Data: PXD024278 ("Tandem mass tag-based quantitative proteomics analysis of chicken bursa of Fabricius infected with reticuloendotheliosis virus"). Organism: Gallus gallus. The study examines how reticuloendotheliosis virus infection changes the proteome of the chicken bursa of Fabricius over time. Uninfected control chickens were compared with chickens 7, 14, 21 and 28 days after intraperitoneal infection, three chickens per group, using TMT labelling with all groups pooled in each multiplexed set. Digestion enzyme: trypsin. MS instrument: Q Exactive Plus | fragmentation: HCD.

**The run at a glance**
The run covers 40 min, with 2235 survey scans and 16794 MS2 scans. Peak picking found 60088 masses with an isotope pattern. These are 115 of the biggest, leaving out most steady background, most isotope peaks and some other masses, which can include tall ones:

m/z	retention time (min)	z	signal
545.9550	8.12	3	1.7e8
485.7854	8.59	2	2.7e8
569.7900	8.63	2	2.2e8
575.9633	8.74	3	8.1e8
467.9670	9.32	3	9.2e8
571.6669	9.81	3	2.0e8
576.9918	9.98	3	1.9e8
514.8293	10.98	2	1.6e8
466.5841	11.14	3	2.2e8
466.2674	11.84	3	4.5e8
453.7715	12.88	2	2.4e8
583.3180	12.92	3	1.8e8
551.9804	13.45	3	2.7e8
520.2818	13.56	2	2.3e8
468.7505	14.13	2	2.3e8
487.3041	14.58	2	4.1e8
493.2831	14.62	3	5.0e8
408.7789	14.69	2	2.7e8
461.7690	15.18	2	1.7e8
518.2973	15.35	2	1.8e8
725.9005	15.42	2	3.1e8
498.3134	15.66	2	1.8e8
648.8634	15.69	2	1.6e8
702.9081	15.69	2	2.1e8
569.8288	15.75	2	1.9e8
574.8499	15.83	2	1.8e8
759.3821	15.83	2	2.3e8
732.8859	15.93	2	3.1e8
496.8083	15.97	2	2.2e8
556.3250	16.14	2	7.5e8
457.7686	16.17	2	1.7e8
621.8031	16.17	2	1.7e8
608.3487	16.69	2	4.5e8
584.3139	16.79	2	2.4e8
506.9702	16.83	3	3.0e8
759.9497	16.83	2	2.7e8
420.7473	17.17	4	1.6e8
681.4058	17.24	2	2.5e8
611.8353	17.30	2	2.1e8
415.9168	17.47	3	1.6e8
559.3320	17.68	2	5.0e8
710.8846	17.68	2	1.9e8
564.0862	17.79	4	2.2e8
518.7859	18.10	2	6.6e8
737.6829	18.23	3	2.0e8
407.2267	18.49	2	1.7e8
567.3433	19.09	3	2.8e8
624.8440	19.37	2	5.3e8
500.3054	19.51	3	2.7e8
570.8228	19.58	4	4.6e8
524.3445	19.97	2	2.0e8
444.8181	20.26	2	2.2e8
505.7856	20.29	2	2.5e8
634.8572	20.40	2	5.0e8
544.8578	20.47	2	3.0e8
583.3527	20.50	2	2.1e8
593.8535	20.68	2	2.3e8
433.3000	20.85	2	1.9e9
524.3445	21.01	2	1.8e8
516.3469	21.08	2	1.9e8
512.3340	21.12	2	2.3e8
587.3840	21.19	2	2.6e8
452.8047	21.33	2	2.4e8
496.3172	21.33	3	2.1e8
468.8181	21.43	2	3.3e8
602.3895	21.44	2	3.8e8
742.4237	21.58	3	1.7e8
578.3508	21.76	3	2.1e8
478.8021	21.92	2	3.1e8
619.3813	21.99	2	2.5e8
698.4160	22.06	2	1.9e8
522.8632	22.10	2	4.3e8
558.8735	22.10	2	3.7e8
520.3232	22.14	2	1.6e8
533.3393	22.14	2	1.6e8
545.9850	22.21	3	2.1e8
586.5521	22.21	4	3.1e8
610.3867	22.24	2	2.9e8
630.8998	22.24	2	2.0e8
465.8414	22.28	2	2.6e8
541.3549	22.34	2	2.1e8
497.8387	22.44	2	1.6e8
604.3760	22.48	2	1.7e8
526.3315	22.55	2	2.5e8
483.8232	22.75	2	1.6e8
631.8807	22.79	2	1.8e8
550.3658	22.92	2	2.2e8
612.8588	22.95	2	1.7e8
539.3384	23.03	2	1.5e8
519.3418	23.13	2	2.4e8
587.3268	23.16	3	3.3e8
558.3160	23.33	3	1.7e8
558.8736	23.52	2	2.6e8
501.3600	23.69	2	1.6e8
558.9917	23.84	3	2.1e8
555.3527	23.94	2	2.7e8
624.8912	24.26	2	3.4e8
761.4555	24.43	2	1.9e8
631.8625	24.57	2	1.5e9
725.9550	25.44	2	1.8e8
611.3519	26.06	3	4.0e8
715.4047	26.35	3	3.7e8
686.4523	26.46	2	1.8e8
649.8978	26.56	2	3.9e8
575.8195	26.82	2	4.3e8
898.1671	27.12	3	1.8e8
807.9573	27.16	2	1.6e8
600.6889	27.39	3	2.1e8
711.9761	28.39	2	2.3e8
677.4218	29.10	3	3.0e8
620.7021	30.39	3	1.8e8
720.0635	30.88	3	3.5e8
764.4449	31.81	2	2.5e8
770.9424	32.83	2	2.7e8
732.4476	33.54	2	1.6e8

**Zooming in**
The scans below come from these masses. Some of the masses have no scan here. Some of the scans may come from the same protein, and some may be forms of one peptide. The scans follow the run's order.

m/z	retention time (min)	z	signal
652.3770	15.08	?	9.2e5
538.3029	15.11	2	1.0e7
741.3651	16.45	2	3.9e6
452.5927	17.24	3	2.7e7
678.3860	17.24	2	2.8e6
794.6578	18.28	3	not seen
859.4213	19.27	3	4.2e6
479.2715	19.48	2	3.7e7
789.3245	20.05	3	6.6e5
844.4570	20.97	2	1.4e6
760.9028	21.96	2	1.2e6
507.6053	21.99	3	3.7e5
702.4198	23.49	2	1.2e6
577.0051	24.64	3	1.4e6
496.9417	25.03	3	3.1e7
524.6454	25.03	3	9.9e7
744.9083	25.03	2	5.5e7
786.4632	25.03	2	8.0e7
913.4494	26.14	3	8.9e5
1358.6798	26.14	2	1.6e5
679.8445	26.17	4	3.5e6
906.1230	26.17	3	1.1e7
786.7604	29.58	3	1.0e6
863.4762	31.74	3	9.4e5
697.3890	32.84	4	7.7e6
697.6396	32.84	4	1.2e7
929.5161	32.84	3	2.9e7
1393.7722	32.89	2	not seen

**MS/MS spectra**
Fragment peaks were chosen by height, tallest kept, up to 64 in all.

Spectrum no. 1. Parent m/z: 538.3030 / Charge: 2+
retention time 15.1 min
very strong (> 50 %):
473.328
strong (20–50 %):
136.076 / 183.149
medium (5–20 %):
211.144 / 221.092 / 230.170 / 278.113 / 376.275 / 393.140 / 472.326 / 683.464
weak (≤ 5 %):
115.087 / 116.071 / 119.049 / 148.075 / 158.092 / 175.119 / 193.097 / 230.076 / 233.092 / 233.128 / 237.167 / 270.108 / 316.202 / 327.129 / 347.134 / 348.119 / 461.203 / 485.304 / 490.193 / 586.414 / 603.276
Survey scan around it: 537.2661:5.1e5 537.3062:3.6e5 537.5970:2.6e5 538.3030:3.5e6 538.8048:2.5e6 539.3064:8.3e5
Marked peaks: 136.076 is imm Y | 183.149 is internal-PI-CO | 193.097 is a2 | 211.144 is internal-PI | 221.092 is b2 | 230.076 is internal-GGD | 230.170 is whole tag | 270.108 is internal-GDP | 278.113 is b3 | 327.129 is internal-GGDP | 376.275 is y1 | 393.140 is b4 | 473.328 is y2 | 490.193 is b5 | 586.414 is y3 | 603.276 is b6 | 683.464 is y4
Matches:
- YGGDPIPK(tmt) (99%)
Protein: Filamin (Q90WF1)

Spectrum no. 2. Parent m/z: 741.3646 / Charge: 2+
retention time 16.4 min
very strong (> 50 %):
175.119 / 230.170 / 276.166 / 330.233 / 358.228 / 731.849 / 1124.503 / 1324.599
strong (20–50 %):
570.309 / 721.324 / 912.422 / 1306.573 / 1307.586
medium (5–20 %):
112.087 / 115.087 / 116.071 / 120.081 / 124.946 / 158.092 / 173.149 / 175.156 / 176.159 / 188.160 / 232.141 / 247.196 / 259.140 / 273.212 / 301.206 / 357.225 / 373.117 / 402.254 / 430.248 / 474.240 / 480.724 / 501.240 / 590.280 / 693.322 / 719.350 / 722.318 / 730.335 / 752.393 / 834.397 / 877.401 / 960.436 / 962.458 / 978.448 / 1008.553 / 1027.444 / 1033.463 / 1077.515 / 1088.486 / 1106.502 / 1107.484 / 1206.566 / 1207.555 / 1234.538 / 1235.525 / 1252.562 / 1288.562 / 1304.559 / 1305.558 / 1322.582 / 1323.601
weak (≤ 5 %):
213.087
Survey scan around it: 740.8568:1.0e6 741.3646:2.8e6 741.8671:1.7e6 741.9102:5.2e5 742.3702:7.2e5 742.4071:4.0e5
Marked peaks: 112.087 is imm R-NH3 | 120.081 is imm F | 158.092 is y1-NH3 | 175.119 is y1 | 213.087 is internal-PN(deam) | 230.170 is whole tag | 259.140 is y2-NH3 | 276.166 is y2 | 330.233 is a1 | 358.228 is b1 | 373.117 is internal-PN(deam)C(cam) | 570.309 is b3 | 730.335 is b4 | 752.393 is y6 | 877.401 is b5 | 912.422 is y7 | 960.436 is b6-H2O | 978.448 is b6 | 1027.444 is y8 | 1077.515 is b7 | 1106.502 is y9-H2O | 1107.484 is y9-NH3 | 1124.503 is y9 | 1206.566 is b8
Matches:
- (tmt)-QPN(deam)C(cam)FTVETR (99%)
Protein: Filamin (Q90WF1)

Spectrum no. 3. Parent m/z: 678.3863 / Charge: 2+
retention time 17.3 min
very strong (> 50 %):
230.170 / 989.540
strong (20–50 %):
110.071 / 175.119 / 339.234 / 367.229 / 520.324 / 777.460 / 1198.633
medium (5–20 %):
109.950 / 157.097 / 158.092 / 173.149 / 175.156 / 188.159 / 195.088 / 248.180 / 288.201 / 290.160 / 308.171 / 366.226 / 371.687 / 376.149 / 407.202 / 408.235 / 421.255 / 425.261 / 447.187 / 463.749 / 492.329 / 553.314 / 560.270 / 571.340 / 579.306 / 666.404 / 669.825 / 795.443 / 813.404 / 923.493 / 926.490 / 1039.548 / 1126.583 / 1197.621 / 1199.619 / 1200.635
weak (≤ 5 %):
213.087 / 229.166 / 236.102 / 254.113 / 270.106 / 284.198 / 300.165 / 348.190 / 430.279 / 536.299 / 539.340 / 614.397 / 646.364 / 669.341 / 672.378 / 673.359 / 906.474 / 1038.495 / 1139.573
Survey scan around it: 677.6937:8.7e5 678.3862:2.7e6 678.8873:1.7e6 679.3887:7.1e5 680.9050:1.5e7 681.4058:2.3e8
Marked peaks: 110.071 is imm H | 158.092 is y1-NH3 | 175.119 is y1 | 213.087 is internal-PD | 230.170 is whole tag | 300.165 is y3-NH3 | 339.234 is a1 | 348.190 is internal-YAI | 367.229 is b1 | 376.149 is internal-PDY | 430.279 is y4 | 447.187 is internal-PDYA | 463.749 is b6++ | 560.270 is internal-PDYAI | 579.306 is b3 | 614.397 is y6 | 777.460 is y7 | 813.404 is b5 | 926.490 is b6 | 989.540 is y9
Matches:
- (tmt)-HPDYAILAAR (99%)
Protein: Ribonucleoside-diphosphate reductase (RCJMB04_2p9, Q5ZM69)

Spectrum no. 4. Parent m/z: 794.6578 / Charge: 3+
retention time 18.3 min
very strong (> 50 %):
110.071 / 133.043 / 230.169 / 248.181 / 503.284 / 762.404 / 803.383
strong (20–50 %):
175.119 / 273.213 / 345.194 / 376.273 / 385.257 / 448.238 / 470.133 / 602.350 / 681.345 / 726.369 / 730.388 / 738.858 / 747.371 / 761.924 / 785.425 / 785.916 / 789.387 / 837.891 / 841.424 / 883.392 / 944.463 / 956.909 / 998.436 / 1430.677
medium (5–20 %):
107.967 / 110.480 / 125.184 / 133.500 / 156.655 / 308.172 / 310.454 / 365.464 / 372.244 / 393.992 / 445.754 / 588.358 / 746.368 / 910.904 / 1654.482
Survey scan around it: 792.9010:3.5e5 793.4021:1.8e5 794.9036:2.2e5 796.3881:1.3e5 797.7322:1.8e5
Marked peaks: 133.043 is imm C(cam) | 230.169 is whole tag | 273.213 is a1 | 372.244 is b2 | 470.133 is y4 | 503.284 is b3 | 602.350 is b4 | 681.345 is b10++ | 738.858 is b11++ | 803.383 is b12++ | 883.392 is b13++ | 956.909 is b14++
Matches:
- (tmt)-AAMVC(cam)SLENRDEC(cam)M(ox)M(ox)C(cam)GS (90%)
Protein: Ribonucleoside-diphosphate reductase (RCJMB04_2p9, Q5ZM69)

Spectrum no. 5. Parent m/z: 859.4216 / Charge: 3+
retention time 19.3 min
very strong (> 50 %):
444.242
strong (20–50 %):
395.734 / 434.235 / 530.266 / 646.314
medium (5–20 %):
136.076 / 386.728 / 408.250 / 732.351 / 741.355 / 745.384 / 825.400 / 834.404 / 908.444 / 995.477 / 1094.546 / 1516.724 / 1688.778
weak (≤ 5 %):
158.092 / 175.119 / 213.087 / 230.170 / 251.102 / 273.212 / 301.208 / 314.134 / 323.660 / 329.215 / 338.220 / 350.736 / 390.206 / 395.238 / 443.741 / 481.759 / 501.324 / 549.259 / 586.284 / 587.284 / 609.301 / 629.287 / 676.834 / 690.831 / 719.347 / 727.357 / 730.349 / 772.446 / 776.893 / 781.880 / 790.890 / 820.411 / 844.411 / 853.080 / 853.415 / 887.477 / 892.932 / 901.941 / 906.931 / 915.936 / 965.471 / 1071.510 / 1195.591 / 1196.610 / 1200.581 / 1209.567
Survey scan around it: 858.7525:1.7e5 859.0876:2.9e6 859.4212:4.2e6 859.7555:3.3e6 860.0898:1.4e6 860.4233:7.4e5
Marked peaks: 136.076 is imm Y | 158.092 is y1-NH3 | 175.119 is y1 | 213.087 is internal-PD | 230.170 is whole tag | 251.102 is internal-SY | 273.212 is a1 | 301.208 is b1 | 314.134 is internal-PDT | 323.660 is y6++ | 329.215 is b4++ | 386.728 is b5++ | 434.235 is y4 | 444.242 is b6++ | 501.324 is b3 | 530.266 is b8++ | 549.259 is y5 | 609.301 is b10++ | 629.287 is y6-NH3 | 646.314 is y6 | 690.831 is b11++ | 730.349 is y13++ | 732.351 is b12-H2O++ | 741.355 is b12++ | 745.384 is y7 | 772.446 is b5 | 781.880 is b13-H2O++ | 790.890 is b13++ | 825.400 is b14-H2O++ | 834.404 is b14++ | 853.080 is precursor-H2O+++ | 853.415 is precursor-NH3+++ | 887.477 is b6 | 906.931 is b15-H2O++ | 908.444 is y8 | 915.936 is b15++ | 965.471 is b16++ | 995.477 is y9 | 1071.510 is b18++ | 1094.546 is y10 | 1195.591 is y11 | 1516.724 is y14 | 1688.778 is y16
Matches:
- (tmt)-ASIRDN(deam)GDGTYTVSYVPDTTGR picked at isotope +1 (90%)
Protein: Filamin (Q90WF1)

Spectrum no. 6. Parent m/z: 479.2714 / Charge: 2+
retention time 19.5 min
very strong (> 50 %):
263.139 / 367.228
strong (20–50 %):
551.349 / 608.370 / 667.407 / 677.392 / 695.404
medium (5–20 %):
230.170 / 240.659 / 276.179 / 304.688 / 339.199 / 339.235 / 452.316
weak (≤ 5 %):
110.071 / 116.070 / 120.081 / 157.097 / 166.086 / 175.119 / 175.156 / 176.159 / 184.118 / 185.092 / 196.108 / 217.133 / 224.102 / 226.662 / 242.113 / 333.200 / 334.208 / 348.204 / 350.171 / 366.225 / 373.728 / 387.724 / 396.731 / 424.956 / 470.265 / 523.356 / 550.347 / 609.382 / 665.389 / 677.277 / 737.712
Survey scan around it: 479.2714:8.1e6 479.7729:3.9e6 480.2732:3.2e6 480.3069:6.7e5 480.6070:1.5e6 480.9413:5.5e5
Marked peaks: 110.071 is imm H | 120.081 is imm F | 157.097 is internal-SP-CO | 166.086 is y1 | 185.092 is internal-SP | 224.102 is internal-GSP-H2O | 230.170 is whole tag | 242.113 is internal-GSP | 263.139 is y2 | 304.688 is b4++ | 339.199 is b5-H2O++ | 339.235 is a1 | 348.204 is b5++ | 350.171 is y3 | 367.228 is b1 | 387.724 is b6-H2O++ | 396.731 is b6++ | 452.316 is a2 | 470.265 is precursor-H2O++ | 523.356 is a3 | 551.349 is b3 | 608.370 is b4 | 667.407 is a5 | 677.392 is b5-H2O | 695.404 is b5
Matches:
- (tmt)-HIAGSPF (90%)
Protein: Filamin (Q90WF1)

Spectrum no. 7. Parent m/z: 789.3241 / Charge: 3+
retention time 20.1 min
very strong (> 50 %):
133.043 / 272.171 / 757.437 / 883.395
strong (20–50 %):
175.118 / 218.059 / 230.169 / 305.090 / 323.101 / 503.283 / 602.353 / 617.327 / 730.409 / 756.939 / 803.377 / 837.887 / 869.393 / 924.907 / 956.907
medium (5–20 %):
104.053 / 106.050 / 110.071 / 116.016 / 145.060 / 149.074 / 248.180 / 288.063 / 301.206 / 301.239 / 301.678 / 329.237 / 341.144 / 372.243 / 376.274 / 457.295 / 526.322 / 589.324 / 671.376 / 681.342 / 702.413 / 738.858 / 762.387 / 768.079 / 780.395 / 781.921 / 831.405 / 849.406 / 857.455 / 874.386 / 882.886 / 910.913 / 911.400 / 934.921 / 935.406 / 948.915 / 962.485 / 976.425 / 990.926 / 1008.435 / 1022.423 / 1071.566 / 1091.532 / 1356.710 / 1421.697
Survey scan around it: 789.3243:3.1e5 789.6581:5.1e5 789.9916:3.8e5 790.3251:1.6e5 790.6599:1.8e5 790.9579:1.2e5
Relative to scan 4, the neutral mass is about 16.00 Da lighter. Shared peaks include scan 4's b2, b3, b4, b10++, b11++, b12++ and b13++. Shifted by that mass, divided by the ion's charge: scan 4's b14++ to 948.915.
Marked peaks: 104.053 is imm M | 106.050 is y1 | 133.043 is imm C(cam) | 145.060 is y2-H2O | 230.169 is whole tag | 301.206 is b1 | 305.090 is y3-H2O | 323.101 is y3 | 372.243 is b2 | 503.283 is b3 | 602.353 is b4 | 681.342 is b10++ | 738.858 is b11++ | 762.387 is b5 | 803.377 is b12++ | 831.405 is b6-H2O | 849.406 is b6 | 874.386 is b13-H2O++ | 883.395 is b13++ | 948.915 is b14++ | 962.485 is b7 | 1022.423 is b15++ | 1091.532 is b8
Matches:
- (tmt)-AAMVC(cam)SLENRDEC(cam)MM(ox)C(cam)GS (55%)
- (tmt)-AAMVC(cam)SLENRDEC(cam)M(ox)MC(cam)GS (45%)
Too few site-determining ions to place the modification firmly.
Protein: Ribonucleoside-diphosphate reductase (RCJMB04_2p9, Q5ZM69)

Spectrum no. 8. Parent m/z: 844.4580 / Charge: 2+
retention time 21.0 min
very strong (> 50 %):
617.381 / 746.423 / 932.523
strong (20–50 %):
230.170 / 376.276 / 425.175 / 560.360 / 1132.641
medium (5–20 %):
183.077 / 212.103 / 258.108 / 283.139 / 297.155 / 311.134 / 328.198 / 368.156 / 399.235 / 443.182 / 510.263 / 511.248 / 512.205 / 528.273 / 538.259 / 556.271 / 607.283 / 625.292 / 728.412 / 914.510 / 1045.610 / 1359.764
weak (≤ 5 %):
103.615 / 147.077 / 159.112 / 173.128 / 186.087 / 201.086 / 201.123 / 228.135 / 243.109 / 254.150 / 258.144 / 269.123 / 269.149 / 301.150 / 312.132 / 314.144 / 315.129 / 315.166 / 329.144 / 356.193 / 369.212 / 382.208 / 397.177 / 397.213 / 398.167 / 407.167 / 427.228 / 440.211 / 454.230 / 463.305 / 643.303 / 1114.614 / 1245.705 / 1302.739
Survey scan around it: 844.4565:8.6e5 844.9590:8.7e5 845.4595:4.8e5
Marked peaks: 173.128 is internal-LS-CO | 183.077 is b2-H2O | 186.087 is internal-GAG | 201.086 is b2 | 201.123 is internal-LS | 228.135 is internal-GGL | 230.170 is whole tag | 243.109 is internal-GAGG | 258.108 is b3 | 258.144 is internal-GLS | 301.150 is a4 | 311.134 is b4-H2O | 315.166 is internal-GGLS | 329.144 is b4 | 368.156 is b5-H2O | 376.276 is y1 | 425.175 is b6-H2O | 463.305 is y2 | 528.273 is a7 | 538.259 is b7-H2O | 556.271 is b7 | 560.360 is y3 | 617.381 is y4 | 625.292 is b8-H2O | 643.303 is b8 | 728.412 is y5-H2O | 746.423 is y5 | 914.510 is y7-H2O | 932.523 is y7 | 1045.610 is y8 | 1132.641 is y9 | 1302.739 is y11 | 1359.764 is y12
Matches:
- EAGAGGLSISVEGPSK(tmt) (99%)
Protein: Filamin (Q90WF1)

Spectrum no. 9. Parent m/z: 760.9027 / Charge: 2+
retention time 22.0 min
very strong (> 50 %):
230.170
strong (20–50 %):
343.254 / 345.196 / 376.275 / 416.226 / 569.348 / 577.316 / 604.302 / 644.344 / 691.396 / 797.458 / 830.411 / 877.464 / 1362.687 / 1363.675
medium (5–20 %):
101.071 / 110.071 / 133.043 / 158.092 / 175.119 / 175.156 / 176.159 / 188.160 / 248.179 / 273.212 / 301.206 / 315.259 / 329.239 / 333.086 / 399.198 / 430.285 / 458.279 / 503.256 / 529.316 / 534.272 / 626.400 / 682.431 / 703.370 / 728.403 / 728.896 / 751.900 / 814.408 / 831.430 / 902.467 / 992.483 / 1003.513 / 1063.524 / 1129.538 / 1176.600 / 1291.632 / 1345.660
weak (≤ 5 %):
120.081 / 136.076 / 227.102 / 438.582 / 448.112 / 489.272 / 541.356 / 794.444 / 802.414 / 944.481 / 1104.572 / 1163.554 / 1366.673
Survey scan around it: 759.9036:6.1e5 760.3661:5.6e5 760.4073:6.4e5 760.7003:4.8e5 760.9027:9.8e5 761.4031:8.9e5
Marked peaks: 230.170 is whole tag | 345.196 is b1 | 376.275 is y1 | 430.285 is a2 | 458.279 is b2 | 529.316 is b3 | 577.316 is y2-NH3 | 644.344 is b4 | 691.396 is y3 | 751.900 is precursor-H2O++ | 802.414 is a6 | 830.411 is b6 | 877.464 is y5 | 992.483 is y6 | 1063.524 is y7 | 1176.600 is y8
Matches:
- (tmt)-DLADDAPW(diox)K(tmt) (90%)
Protein: Filamin (Q90WF1)

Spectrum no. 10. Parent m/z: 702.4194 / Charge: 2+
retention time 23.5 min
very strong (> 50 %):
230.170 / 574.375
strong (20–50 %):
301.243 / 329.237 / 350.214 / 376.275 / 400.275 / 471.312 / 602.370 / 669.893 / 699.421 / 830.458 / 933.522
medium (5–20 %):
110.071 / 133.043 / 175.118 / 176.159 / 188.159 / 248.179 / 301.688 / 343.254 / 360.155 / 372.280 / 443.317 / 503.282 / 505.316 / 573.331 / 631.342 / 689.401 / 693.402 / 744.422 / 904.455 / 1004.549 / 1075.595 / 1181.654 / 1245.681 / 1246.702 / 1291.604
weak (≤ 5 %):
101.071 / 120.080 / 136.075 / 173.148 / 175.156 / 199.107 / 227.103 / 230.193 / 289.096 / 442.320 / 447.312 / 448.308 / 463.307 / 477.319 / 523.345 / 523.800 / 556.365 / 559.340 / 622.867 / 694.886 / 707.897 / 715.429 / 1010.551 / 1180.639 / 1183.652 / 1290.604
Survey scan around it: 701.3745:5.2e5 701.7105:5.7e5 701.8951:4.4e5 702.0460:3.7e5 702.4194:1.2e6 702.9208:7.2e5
Marked peaks: 120.080 is imm F | 199.107 is internal-PT | 230.170 is whole tag | 301.243 is a1 | 329.237 is b1 | 360.155 is internal-PFD | 372.280 is a2 | 376.275 is y1 | 400.275 is b2 | 443.317 is a3 | 471.312 is b3 | 477.319 is y2 | 556.365 is y3-H2O | 574.375 is y3 | 689.401 is y4 | 715.429 is b5 | 830.458 is b6 | 933.522 is y6 | 1004.549 is y7 | 1010.551 is b8-H2O | 1075.595 is y8
Matches:
- (tmt)-VAAPFDPTK(tmt) (99%)
Protein: Filamin (Q90WF1)

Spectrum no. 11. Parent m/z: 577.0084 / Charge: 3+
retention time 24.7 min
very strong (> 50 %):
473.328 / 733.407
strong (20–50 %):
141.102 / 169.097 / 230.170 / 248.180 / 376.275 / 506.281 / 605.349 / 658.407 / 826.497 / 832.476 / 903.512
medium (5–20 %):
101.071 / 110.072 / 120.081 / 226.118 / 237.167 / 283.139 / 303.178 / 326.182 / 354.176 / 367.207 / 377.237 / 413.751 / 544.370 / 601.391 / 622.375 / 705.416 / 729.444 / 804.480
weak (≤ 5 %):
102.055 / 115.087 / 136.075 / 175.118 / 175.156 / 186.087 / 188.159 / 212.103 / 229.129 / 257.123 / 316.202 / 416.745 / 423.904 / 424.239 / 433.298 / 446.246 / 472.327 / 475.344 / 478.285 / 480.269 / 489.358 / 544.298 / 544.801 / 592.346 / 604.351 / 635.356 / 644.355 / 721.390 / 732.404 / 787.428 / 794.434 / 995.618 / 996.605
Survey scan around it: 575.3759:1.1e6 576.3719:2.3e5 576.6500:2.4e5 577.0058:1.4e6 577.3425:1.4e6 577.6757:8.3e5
Marked peaks: 101.071 is imm Q | 102.055 is imm E | 120.081 is imm F | 141.102 is internal-AP-CO | 169.097 is internal-AP | 186.087 is internal-AGG | 226.118 is internal-PAG | 230.170 is whole tag | 237.167 is y2++ | 257.123 is internal-AGGA | 283.139 is internal-PAGG | 354.176 is internal-PAGGA | 376.275 is y1 | 377.237 is b1 | 413.751 is y7++ | 473.328 is y2 | 478.285 is a2 | 506.281 is b2 | 544.370 is y3 | 601.391 is y4 | 605.349 is b3 | 658.407 is y5 | 705.416 is a4 | 729.444 is y6 | 733.407 is b4 | 804.480 is a5 | 826.497 is y7 | 832.476 is b5 | 903.512 is b6 | 996.605 is y9
Matches:
- (tmt)-FEVQVAPAGGAPK(tmt) (99%)
Protein: Filamin (Q90WF1)

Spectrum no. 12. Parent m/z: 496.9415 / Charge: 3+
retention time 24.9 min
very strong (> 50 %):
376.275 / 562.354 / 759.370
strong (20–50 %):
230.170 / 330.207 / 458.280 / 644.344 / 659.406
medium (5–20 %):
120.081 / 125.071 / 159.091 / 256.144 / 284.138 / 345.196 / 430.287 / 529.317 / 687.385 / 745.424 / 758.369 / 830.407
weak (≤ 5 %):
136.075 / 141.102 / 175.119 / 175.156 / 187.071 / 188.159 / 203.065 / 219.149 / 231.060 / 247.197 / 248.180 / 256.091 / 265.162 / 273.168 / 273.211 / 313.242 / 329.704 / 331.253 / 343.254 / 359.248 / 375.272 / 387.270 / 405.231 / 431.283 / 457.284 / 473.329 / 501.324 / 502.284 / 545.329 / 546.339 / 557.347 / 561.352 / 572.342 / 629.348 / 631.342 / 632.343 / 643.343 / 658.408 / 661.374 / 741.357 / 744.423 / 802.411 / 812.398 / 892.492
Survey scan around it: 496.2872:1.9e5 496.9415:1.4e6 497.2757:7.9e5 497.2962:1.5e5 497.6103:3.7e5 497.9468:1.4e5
Against scan 9, this peptide measures about 31.99 Da lighter. Shared peaks include scan 9's b1, b2, b3, b4, b6 and y1. Moved by the same mass: scan 9's y3 to 659.406.
Marked peaks: 159.091 is imm W | 187.071 is internal-AD | 203.065 is internal-DD-CO | 230.170 is whole tag | 231.060 is internal-DD | 256.144 is internal-PW-CO | 273.168 is y2-NH3++ | 284.138 is internal-PW | 330.207 is y3++ | 345.196 is b1 | 359.248 is y1-NH3 | 376.275 is y1 | 430.287 is a2 | 458.280 is b2 | 501.324 is a3 | 529.317 is b3 | 545.329 is y2-NH3 | 562.354 is y2 | 644.344 is b4 | 659.406 is y3 | 741.357 is b5-H2O | 759.370 is b5 | 802.411 is a6 | 812.398 is b6-H2O | 830.407 is b6
Matches:
- (tmt)-DLADDAPWK(tmt) (99%)
Protein: Filamin (Q90WF1)

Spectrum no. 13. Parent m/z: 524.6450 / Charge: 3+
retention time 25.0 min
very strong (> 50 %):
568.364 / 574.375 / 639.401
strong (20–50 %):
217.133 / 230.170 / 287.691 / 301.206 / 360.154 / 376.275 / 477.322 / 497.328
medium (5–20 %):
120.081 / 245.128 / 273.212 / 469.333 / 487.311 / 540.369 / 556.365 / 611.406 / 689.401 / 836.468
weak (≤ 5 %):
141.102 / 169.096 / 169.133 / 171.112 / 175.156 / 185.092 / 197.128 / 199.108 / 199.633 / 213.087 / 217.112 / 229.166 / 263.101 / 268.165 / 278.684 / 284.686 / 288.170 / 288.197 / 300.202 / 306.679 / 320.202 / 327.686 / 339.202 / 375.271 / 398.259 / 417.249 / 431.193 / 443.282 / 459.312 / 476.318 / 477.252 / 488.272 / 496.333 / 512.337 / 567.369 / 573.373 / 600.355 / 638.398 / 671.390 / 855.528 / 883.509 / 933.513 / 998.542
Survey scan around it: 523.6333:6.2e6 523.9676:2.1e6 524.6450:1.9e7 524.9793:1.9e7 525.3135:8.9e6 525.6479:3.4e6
Relative to scan 10, this peptide measures about 168.09 Da heavier. Recurring here: scan 10's y1, y2, y3, y4 and y6. Shifted by that mass: scan 10's b1 to 497.328 (b3 here), b2 to 568.364 (b4 here), b3 to 639.401 (b5 here), b6 to 998.542 (b8 here).
Marked peaks: 120.081 is imm F | 141.102 is internal-AP-CO | 169.096 is internal-AP | 169.133 is internal-PV-CO | 171.112 is internal-VA | 185.092 is internal-DP-CO | 197.128 is internal-PV | 199.108 is internal-PT | 213.087 is internal-DP | 217.133 is internal-PF-CO | 230.170 is whole tag | 245.128 is internal-PF | 263.101 is internal-FD | 268.165 is internal-PVA | 273.212 is a1 | 278.684 is y3-H2O++ | 287.691 is y3++ | 301.206 is b1 | 339.202 is internal-PVAA | 360.154 is internal-PFD | 376.275 is y1 | 398.259 is b2 | 431.193 is internal-APFD | 459.312 is y2-H2O | 469.333 is a3 | 477.322 is y2 | 497.328 is b3 | 540.369 is a4 | 556.365 is y3-H2O | 568.364 is b4 | 574.375 is y3 | 611.406 is a5 | 639.401 is b5 | 671.390 is y4-H2O | 689.401 is y4 | 836.468 is y5 | 933.513 is y6 | 998.542 is b8
Matches:
- (tmt)-APVAAPFDPTK(tmt) (99%)
Protein: Filamin (Q90WF1)

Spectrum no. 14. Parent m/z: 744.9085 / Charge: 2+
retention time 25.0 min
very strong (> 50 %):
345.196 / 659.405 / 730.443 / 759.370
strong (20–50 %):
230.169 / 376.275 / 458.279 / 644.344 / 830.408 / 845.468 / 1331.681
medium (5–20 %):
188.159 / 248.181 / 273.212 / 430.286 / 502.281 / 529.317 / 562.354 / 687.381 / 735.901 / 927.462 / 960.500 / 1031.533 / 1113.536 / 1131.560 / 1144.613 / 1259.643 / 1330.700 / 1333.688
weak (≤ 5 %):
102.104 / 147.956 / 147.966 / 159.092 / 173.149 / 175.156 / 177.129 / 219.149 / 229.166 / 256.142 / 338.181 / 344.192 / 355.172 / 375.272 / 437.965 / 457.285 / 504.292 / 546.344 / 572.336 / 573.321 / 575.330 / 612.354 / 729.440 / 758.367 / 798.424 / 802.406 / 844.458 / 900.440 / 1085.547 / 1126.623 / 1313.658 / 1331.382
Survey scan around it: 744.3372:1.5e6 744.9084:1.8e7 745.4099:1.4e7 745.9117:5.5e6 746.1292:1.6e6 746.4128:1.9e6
Same neutral mass as scan 12, in a different charge state and at about the same time. The peaks in common include that scan's b2, b3, b4, b5, b6, y1, y2 and y3.
Marked peaks: 159.092 is imm W | 230.169 is whole tag | 345.196 is b1 | 376.275 is y1 | 430.286 is a2 | 458.279 is b2 | 529.317 is b3 | 562.354 is y2 | 644.344 is b4 | 659.405 is y3 | 730.443 is y4 | 735.901 is precursor-H2O++ | 759.370 is b5 | 830.408 is b6 | 845.468 is y5 | 927.462 is b7 | 960.500 is y6 | 1031.533 is y7 | 1085.547 is a8 | 1113.536 is b8 | 1144.613 is y8
Matches:
- (tmt)-DLADDAPWK(tmt) (99%)
Protein: Filamin (Q90WF1)

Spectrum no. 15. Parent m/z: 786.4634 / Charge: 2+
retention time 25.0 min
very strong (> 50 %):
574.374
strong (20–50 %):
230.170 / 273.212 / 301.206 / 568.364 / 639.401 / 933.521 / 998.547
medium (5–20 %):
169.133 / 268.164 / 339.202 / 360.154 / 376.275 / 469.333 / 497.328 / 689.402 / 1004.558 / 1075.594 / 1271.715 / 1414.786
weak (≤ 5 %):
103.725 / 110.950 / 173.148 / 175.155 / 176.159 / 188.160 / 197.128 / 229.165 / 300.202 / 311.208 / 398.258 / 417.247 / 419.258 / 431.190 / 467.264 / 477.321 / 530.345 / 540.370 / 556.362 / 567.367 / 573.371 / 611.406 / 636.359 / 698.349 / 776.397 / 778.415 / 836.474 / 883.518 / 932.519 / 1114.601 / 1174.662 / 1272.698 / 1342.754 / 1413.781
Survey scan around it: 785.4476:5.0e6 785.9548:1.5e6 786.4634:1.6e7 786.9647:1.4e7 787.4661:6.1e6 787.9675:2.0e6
The same neutral mass as scan 13, in a different charge state and at about the same time. The peaks in common include scan 13's b5, b8, y1, y2, y3, y4, y5 and y6.
Marked peaks: 169.133 is internal-PV-CO | 197.128 is internal-PV | 230.170 is whole tag | 268.164 is internal-PVA | 273.212 is a1 | 301.206 is b1 | 339.202 is internal-PVAA | 360.154 is internal-PFD | 376.275 is y1 | 398.258 is b2 | 431.190 is internal-APFD | 467.264 is y6++ | 469.333 is a3 | 477.321 is y2 | 497.328 is b3 | 540.370 is a4 | 556.362 is y3-H2O | 568.364 is b4 | 574.374 is y3 | 611.406 is a5 | 636.359 is y10++ | 639.401 is b5 | 689.402 is y4 | 836.474 is y5 | 883.518 is b7 | 933.521 is y6 | 998.547 is b8 | 1004.558 is y7 | 1075.594 is y8 | 1174.662 is y9 | 1271.715 is y10
Matches:
- (tmt)-APVAAPFDPTK(tmt) (99%)
Protein: Filamin (Q90WF1)

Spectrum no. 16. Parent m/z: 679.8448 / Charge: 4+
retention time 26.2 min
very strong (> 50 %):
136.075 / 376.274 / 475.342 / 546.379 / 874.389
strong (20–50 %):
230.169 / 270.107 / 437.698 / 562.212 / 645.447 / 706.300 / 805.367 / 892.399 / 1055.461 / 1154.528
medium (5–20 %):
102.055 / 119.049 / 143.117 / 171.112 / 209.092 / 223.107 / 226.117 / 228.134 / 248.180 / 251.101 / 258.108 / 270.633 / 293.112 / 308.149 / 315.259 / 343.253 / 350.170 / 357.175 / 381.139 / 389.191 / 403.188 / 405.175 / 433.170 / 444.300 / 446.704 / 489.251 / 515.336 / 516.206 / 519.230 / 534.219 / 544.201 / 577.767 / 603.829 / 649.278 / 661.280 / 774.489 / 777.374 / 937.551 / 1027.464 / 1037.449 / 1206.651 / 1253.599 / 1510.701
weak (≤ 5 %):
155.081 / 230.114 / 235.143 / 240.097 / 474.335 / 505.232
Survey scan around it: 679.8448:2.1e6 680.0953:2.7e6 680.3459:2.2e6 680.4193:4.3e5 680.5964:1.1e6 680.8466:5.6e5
Marked peaks: 102.055 is imm E | 136.075 is imm Y | 143.117 is internal-VA-CO | 155.081 is internal-PG | 171.112 is internal-VA | 223.107 is internal-SY-CO | 228.134 is internal-VQ | 230.114 is internal-QE-CO | 230.169 is whole tag | 240.097 is internal-QE-H2O | 251.101 is internal-SY | 258.108 is internal-QE | 270.107 is internal-PGD | 293.112 is internal-YE | 350.170 is internal-VSY | 357.175 is internal-VQE | 376.274 is y1 | 433.170 is internal-PGDY | 475.342 is y2 | 489.251 is b3 | 546.379 is y3 | 562.212 is internal-PGDYE | 603.829 is y9++ | 645.447 is y4 | 649.278 is b4 | 661.280 is internal-PGDYEV | 706.300 is b5 | 774.489 is y5 | 777.374 is a6 | 805.367 is b6 | 874.389 is b7-H2O | 892.399 is b7 | 937.551 is y6 | 1027.464 is a8 | 1037.449 is b8-H2O | 1055.461 is b8 | 1154.528 is b9 | 1206.651 is y9 | 1253.599 is b10 | 1510.701 is b12
Matches:
- (tmt)-DGSC(cam)GVSYVVQEPGDYEVAVK(tmt) (99%)
Protein: Filamin (Q90WF1)

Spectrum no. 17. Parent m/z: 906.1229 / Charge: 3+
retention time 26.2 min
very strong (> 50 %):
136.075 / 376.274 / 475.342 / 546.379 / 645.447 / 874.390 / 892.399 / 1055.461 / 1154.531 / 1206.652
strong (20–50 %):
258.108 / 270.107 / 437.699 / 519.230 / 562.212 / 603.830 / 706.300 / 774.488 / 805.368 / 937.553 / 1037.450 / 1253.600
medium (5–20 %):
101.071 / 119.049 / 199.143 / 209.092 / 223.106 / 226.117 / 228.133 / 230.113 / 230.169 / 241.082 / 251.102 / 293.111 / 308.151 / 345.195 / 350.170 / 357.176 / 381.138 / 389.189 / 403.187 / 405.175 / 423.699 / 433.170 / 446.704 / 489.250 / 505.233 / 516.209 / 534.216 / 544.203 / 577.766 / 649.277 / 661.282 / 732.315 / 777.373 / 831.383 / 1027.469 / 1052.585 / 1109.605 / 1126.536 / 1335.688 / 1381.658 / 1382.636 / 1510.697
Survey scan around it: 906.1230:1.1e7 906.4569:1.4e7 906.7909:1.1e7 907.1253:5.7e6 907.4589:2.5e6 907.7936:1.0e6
The same neutral mass as scan 16, in a different charge state and at about the same time. The peaks in common include scan 16's y1, y2, y3, y4, y5, y6, y9 and y9++.
Marked peaks: 101.071 is imm Q | 136.075 is imm Y | 199.143 is internal-VV | 223.106 is internal-SY-CO | 228.133 is internal-VQ | 230.113 is internal-QE-CO | 230.169 is whole tag | 251.102 is internal-SY | 258.108 is internal-QE | 270.107 is internal-PGD | 293.111 is internal-YE | 345.195 is b1 | 350.170 is internal-VSY | 357.176 is internal-VQE | 376.274 is y1 | 433.170 is internal-PGDY | 475.342 is y2 | 489.250 is b3 | 546.379 is y3 | 562.212 is internal-PGDYE | 603.830 is y9++ | 645.447 is y4 | 649.277 is b4 | 661.282 is internal-PGDYEV | 706.300 is b5 | 774.488 is y5 | 777.373 is a6 | 805.368 is b6 | 874.390 is b7-H2O | 892.399 is b7 | 937.553 is y6 | 1027.469 is a8 | 1037.450 is b8-H2O | 1052.585 is y7 | 1055.461 is b8 | 1109.605 is y8 | 1126.536 is a9 | 1154.531 is b9 | 1206.652 is y9 | 1253.600 is b10 | 1335.688 is y10 | 1381.658 is b11 | 1510.697 is b12
Matches:
- (tmt)-DGSC(cam)GVSYVVQEPGDYEVAVK(tmt) (99%)
Protein: Filamin (Q90WF1)

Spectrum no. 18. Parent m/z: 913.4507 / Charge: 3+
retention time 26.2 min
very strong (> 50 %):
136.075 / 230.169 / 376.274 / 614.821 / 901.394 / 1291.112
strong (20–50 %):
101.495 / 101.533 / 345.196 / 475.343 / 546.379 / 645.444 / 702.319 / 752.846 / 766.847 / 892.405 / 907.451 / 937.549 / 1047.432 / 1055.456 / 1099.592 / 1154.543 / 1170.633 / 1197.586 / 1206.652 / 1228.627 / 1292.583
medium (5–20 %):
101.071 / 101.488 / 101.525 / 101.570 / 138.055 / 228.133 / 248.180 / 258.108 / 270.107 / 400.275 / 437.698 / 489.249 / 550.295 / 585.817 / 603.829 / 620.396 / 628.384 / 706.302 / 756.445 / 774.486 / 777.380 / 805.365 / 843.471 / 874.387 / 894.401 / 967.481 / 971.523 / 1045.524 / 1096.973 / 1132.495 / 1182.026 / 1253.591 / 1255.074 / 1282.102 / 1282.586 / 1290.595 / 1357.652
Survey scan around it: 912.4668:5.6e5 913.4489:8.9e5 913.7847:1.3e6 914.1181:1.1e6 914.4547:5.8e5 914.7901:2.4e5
Against scan 16, the neutral mass is about 21.98 Da heavier. The peaks in common include that scan's y1, y2, y3, y4, y5, y6, y9 and y9++.
Marked peaks: 101.071 is imm Q | 136.075 is imm Y | 230.169 is whole tag | 270.107 is internal-PGD | 345.196 is b1 | 376.274 is y1 | 475.343 is y2 | 489.249 is b3 | 546.379 is y3 | 603.829 is y9++ | 645.444 is y4 | 706.302 is b5 | 774.486 is y5 | 805.365 is b6 | 874.387 is b7-H2O | 892.405 is b7 | 907.451 is precursor-H2O+++ | 937.549 is y6 | 967.481 is y15++ | 1045.524 is y17++ | 1055.456 is b8 | 1154.543 is b9 | 1197.586 is y20++ | 1206.652 is y9 | 1253.591 is b10
Matches:
- (tmt)-DGSC(cam)GVSYVVQEPGDYEVAVK(tmt) + a sodium ion in place of a proton (+21.982 Da) (site open) (90%)
Protein: Filamin (Q90WF1)

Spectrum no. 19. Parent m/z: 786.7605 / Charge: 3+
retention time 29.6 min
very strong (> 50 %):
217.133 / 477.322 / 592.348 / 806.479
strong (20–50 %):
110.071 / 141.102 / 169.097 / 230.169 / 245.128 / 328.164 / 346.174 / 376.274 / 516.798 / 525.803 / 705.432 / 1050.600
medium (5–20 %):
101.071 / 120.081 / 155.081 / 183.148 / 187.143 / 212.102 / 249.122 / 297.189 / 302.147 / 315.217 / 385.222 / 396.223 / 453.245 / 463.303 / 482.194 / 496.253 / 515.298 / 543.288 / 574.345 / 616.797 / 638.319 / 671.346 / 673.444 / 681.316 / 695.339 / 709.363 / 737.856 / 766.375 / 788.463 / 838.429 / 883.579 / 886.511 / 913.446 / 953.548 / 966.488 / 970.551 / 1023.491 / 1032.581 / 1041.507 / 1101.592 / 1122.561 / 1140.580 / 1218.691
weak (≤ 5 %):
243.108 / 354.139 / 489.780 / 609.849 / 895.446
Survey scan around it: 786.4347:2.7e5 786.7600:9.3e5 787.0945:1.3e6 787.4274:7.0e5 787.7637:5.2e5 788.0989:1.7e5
Marked peaks: 101.071 is imm Q | 120.081 is imm F | 141.102 is internal-PA-CO | 155.081 is internal-GP | 169.097 is internal-PA | 212.102 is internal-GPG | 217.133 is internal-PF-CO | 230.169 is whole tag | 243.108 is internal-QGG | 245.128 is internal-PF | 249.122 is internal-FT | 302.147 is internal-FGP | 328.164 is internal-PFT-H2O | 346.174 is internal-PFT | 376.274 is y1 | 396.223 is internal-PGLQ | 453.245 is internal-PGLQG | 477.322 is y2 | 515.298 is a6 | 516.798 is y7-H2O++ | 525.803 is y7++ | 543.288 is b6 | 592.348 is y3 | 609.849 is y9++ | 671.346 is b7 | 705.432 is y4 | 788.463 is y5-H2O | 806.479 is y5 | 895.446 is b10-H2O | 913.446 is b10 | 953.548 is y6 | 1023.491 is b12-H2O | 1032.581 is y7-H2O | 1041.507 is b12 | 1050.600 is y7 | 1122.561 is b13-H2O | 1140.580 is b13 | 1218.691 is y9
Matches:
- AFGPGLQGGQAGVPAPFTIDTK(tmt) (99%)
Protein: Filamin (Q90WF1)

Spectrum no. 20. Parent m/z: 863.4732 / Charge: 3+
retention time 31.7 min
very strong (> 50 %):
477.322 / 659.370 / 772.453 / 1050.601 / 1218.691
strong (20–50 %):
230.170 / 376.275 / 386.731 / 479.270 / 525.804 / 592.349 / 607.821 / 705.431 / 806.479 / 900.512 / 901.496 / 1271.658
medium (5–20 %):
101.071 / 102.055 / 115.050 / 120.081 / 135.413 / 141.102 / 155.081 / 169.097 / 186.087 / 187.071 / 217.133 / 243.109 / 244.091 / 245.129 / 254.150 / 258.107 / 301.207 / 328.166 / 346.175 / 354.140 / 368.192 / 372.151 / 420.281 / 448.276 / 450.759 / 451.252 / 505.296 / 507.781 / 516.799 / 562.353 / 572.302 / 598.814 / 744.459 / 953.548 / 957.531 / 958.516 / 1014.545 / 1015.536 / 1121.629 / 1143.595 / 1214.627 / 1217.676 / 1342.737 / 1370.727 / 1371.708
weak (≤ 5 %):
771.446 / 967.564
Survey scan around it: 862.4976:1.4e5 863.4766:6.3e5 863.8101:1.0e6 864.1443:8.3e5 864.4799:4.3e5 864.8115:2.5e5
Relative to scan 19, this peptide measures about 230.14 Da heavier. The peaks in common include that scan's y2, y3, y4, y5, y6, y7, y7++ and y9. Shifted by that mass: scan 19's b10 to 1143.595, b12 to 1271.658, b13 to 1370.727.
Marked peaks: 101.071 is imm Q | 115.050 is internal-GG | 120.081 is imm F | 141.102 is internal-PA-CO | 155.081 is internal-GP | 169.097 is internal-PA | 186.087 is internal-QG | 187.071 is internal-GQ(deam) | 217.133 is internal-PF-CO | 230.170 is whole tag | 243.109 is internal-QGG | 244.091 is internal-GGQ(deam) | 245.129 is internal-PF | 254.150 is internal-GVP | 258.107 is internal-GQ(deam)A | 301.207 is b1 | 328.166 is internal-PFT-H2O | 346.175 is internal-PFT | 372.151 is internal-QGGQ(deam) | 376.275 is y1 | 420.281 is a2 | 448.276 is b2 | 477.322 is y2 | 505.296 is b3 | 516.799 is y7-H2O++ | 525.804 is y7++ | 592.349 is y3 | 659.370 is b5 | 705.431 is y4 | 744.459 is a6 | 772.453 is b6 | 806.479 is y5 | 900.512 is b7 | 953.548 is y6 | 957.531 is b8 | 1014.545 is b9 | 1050.601 is y7 | 1121.629 is y8 | 1143.595 is b10 | 1214.627 is b11 | 1218.691 is y9 | 1271.658 is b12 | 1370.727 is b13
Matches:
- (tmt)-AFGPGLQGGQ(deam)AGVPAPFTIDTK(tmt) (95%)
Protein: Filamin (Q90WF1)

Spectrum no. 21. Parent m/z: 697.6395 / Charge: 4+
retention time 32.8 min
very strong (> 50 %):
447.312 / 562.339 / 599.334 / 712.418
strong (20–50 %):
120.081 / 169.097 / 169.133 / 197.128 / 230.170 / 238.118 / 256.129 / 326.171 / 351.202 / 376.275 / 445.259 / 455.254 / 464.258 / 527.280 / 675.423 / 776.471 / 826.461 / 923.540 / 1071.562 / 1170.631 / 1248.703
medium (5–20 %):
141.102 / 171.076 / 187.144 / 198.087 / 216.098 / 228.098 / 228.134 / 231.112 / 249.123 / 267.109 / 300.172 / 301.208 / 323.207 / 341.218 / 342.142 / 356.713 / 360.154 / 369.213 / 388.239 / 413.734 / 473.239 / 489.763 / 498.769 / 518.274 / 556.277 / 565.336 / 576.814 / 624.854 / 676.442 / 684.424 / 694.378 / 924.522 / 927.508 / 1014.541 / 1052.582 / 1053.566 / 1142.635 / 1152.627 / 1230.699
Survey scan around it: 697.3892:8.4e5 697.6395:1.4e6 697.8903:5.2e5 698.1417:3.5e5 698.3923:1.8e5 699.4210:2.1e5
Marked peaks: 120.081 is imm F | 141.102 is internal-PA-CO | 169.097 is internal-PA | 169.133 is internal-VP-CO | 197.128 is internal-VP | 198.087 is internal-NT-H2O | 216.098 is internal-NT | 228.134 is internal-LN | 230.170 is whole tag | 231.112 is internal-FT-H2O | 238.118 is internal-PAS-H2O | 249.123 is internal-FT | 256.129 is internal-PAS | 301.208 is b1 | 326.171 is internal-PVE | 369.213 is internal-PASL | 376.275 is y1 | 388.239 is b2 | 445.259 is b3 | 447.312 is y2 | 473.239 is internal-PVEF | 562.339 is y3 | 565.336 is internal-PASLPV | 599.334 is b5 | 624.854 is y9++ | 675.423 is y4 | 684.424 is a6 | 712.418 is b6 | 776.471 is y5 | 826.461 is b7 | 923.540 is y6 | 927.508 is b8 | 1014.541 is b9 | 1052.582 is y7 | 1071.562 is b10 | 1142.635 is a11 | 1152.627 is b11-H2O | 1170.631 is b11 | 1230.699 is y9-H2O | 1248.703 is y9
Matches:
- (tmt)-ASGPGLNTSGVPASLPVEFTIDAK(tmt) picked at isotope +1 (99%)
Protein: Filamin (Q90WF1)

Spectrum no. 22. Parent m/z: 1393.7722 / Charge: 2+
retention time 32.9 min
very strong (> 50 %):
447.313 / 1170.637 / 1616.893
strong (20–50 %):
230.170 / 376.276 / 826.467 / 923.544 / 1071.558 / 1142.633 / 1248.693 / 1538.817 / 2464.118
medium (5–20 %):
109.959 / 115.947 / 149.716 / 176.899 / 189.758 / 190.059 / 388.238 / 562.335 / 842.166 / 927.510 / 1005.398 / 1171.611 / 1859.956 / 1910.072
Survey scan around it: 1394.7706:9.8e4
Marked peaks: 230.170 is whole tag | 376.276 is y1 | 388.238 is b2 | 447.313 is y2 | 562.335 is y3 | 826.467 is b7 | 923.544 is y6 | 927.510 is b8 | 1071.558 is b10 | 1142.633 is a11 | 1170.637 is b11 | 1248.693 is y9 | 1538.817 is b15 | 1616.893 is y13
Matches:
- (tmt)-ASGPGLNTSGVPASLPVEFTIDAK(tmt) (90%)
Protein: Filamin (Q90WF1)

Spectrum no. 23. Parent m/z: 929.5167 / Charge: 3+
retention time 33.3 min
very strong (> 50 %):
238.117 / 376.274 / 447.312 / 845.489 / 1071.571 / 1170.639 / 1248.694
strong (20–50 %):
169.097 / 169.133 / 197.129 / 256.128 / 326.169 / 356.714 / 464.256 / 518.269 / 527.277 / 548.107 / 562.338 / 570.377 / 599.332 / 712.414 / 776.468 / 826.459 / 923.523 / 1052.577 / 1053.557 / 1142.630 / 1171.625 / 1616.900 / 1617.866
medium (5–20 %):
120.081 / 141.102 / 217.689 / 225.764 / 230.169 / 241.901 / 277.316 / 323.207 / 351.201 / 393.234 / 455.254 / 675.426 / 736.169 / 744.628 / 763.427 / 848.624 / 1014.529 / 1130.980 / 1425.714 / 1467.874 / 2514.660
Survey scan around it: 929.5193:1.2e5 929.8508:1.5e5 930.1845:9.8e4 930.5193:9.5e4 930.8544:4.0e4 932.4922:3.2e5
The same neutral mass as scan 22, at another charge and at about the same time. Recurring here: that scan's b10, b11, y1, y2, y3, y6, y9 and y13.
Marked peaks: 120.081 is imm F | 141.102 is internal-PA-CO | 169.097 is internal-PA | 169.133 is internal-VP-CO | 197.129 is internal-VP | 230.169 is whole tag | 238.117 is internal-PAS-H2O | 256.128 is internal-PAS | 326.169 is internal-PVE | 376.274 is y1 | 447.312 is y2 | 518.269 is y7-NH3++ | 562.338 is y3 | 599.332 is b5 | 675.426 is y4 | 712.414 is b6 | 776.468 is y5 | 826.459 is b7 | 923.523 is y6 | 1014.529 is b9 | 1052.577 is y7 | 1053.557 is b10-H2O | 1071.571 is b10 | 1142.630 is a11 | 1170.639 is b11 | 1171.625 is y21++ | 1248.694 is y9 | 1616.900 is y13 | 1617.866 is b16-H2O
Matches:
- (tmt)-ASGPGLNTSGVPASLPVEFTIDAK(tmt) (99%)
Protein: Filamin (Q90WF1)

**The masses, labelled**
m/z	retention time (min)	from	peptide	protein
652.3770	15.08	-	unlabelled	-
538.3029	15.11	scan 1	YGGDPIPK(tmt)	Filamin (Q90WF1)
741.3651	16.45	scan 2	(tmt)-QPN(deam)C(cam)FTVETR	Filamin (Q90WF1)
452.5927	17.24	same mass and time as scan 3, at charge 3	(tmt)-HPDYAILAAR	Ribonucleoside-diphosphate reductase (Q5ZM69)
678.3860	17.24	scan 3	(tmt)-HPDYAILAAR	Ribonucleoside-diphosphate reductase (Q5ZM69)
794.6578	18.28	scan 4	(tmt)-AAMVC(cam)SLENRDEC(cam)M(ox)M(ox)C(cam)GS	Ribonucleoside-diphosphate reductase (Q5ZM69)
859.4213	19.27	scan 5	(tmt)-ASIRDN(deam)GDGTYTVSYVPDTTGR picked at isotope +1	Filamin (Q90WF1)
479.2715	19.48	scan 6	(tmt)-HIAGSPF	Filamin (Q90WF1)
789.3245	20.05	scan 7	(tmt)-AAMVC(cam)SLENRDEC(cam)MM(ox)C(cam)GS (site uncertain)	Ribonucleoside-diphosphate reductase (Q5ZM69)
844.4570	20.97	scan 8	EAGAGGLSISVEGPSK(tmt)	Filamin (Q90WF1)
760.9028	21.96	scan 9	(tmt)-DLADDAPW(diox)K(tmt)	Filamin (Q90WF1)
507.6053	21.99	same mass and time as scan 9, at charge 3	(tmt)-DLADDAPW(diox)K(tmt)	Filamin (Q90WF1)
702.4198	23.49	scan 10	(tmt)-VAAPFDPTK(tmt)	Filamin (Q90WF1)
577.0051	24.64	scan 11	(tmt)-FEVQVAPAGGAPK(tmt)	Filamin (Q90WF1)
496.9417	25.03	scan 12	(tmt)-DLADDAPWK(tmt)	Filamin (Q90WF1)
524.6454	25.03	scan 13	(tmt)-APVAAPFDPTK(tmt)	Filamin (Q90WF1)
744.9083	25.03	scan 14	(tmt)-DLADDAPWK(tmt)	Filamin (Q90WF1)
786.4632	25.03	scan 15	(tmt)-APVAAPFDPTK(tmt)	Filamin (Q90WF1)
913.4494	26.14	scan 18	(tmt)-DGSC(cam)GVSYVVQEPGDYEVAVK(tmt) with a sodium ion in place of a proton (+21.982 Da); the site is not settled	Filamin (Q90WF1)
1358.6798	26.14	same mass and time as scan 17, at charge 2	(tmt)-DGSC(cam)GVSYVVQEPGDYEVAVK(tmt)	Filamin (Q90WF1)
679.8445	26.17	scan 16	(tmt)-DGSC(cam)GVSYVVQEPGDYEVAVK(tmt)	Filamin (Q90WF1)
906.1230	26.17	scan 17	(tmt)-DGSC(cam)GVSYVVQEPGDYEVAVK(tmt)	Filamin (Q90WF1)
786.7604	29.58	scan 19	AFGPGLQGGQAGVPAPFTIDTK(tmt)	Filamin (Q90WF1)
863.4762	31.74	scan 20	(tmt)-AFGPGLQGGQ(deam)AGVPAPFTIDTK(tmt)	Filamin (Q90WF1)
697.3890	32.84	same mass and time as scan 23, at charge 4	(tmt)-ASGPGLNTSGVPASLPVEFTIDAK(tmt)	Filamin (Q90WF1)
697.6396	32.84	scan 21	(tmt)-ASGPGLNTSGVPASLPVEFTIDAK(tmt) picked at isotope +1	Filamin (Q90WF1)
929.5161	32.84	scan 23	(tmt)-ASGPGLNTSGVPASLPVEFTIDAK(tmt)	Filamin (Q90WF1)
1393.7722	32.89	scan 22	(tmt)-ASGPGLNTSGVPASLPVEFTIDAK(tmt)	Filamin (Q90WF1)

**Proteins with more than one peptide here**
- Scans 1, 2, 5, 6, 8, 9, 10, 11, 12, 13, 14, 15, 16, 17, 18, 19, 20, 21, 22 and 23: 12 peptides of Filamin (Q90WF1). These scans cover residues 20-28, 550-562, 935-942, 1056-1077, 1136-1146, 1356-1365, 1540-1563, 1584-1605, 1891-1897, 2214-2229 and 2239-2259 of its 2610 residues.
- Scans 3, 4 and 7: 2 peptides of Ribonucleoside-diphosphate reductase (RCJMB04_2p9, Q5ZM69). These scans cover residues 71-80 and 773-790 of its 790 residues.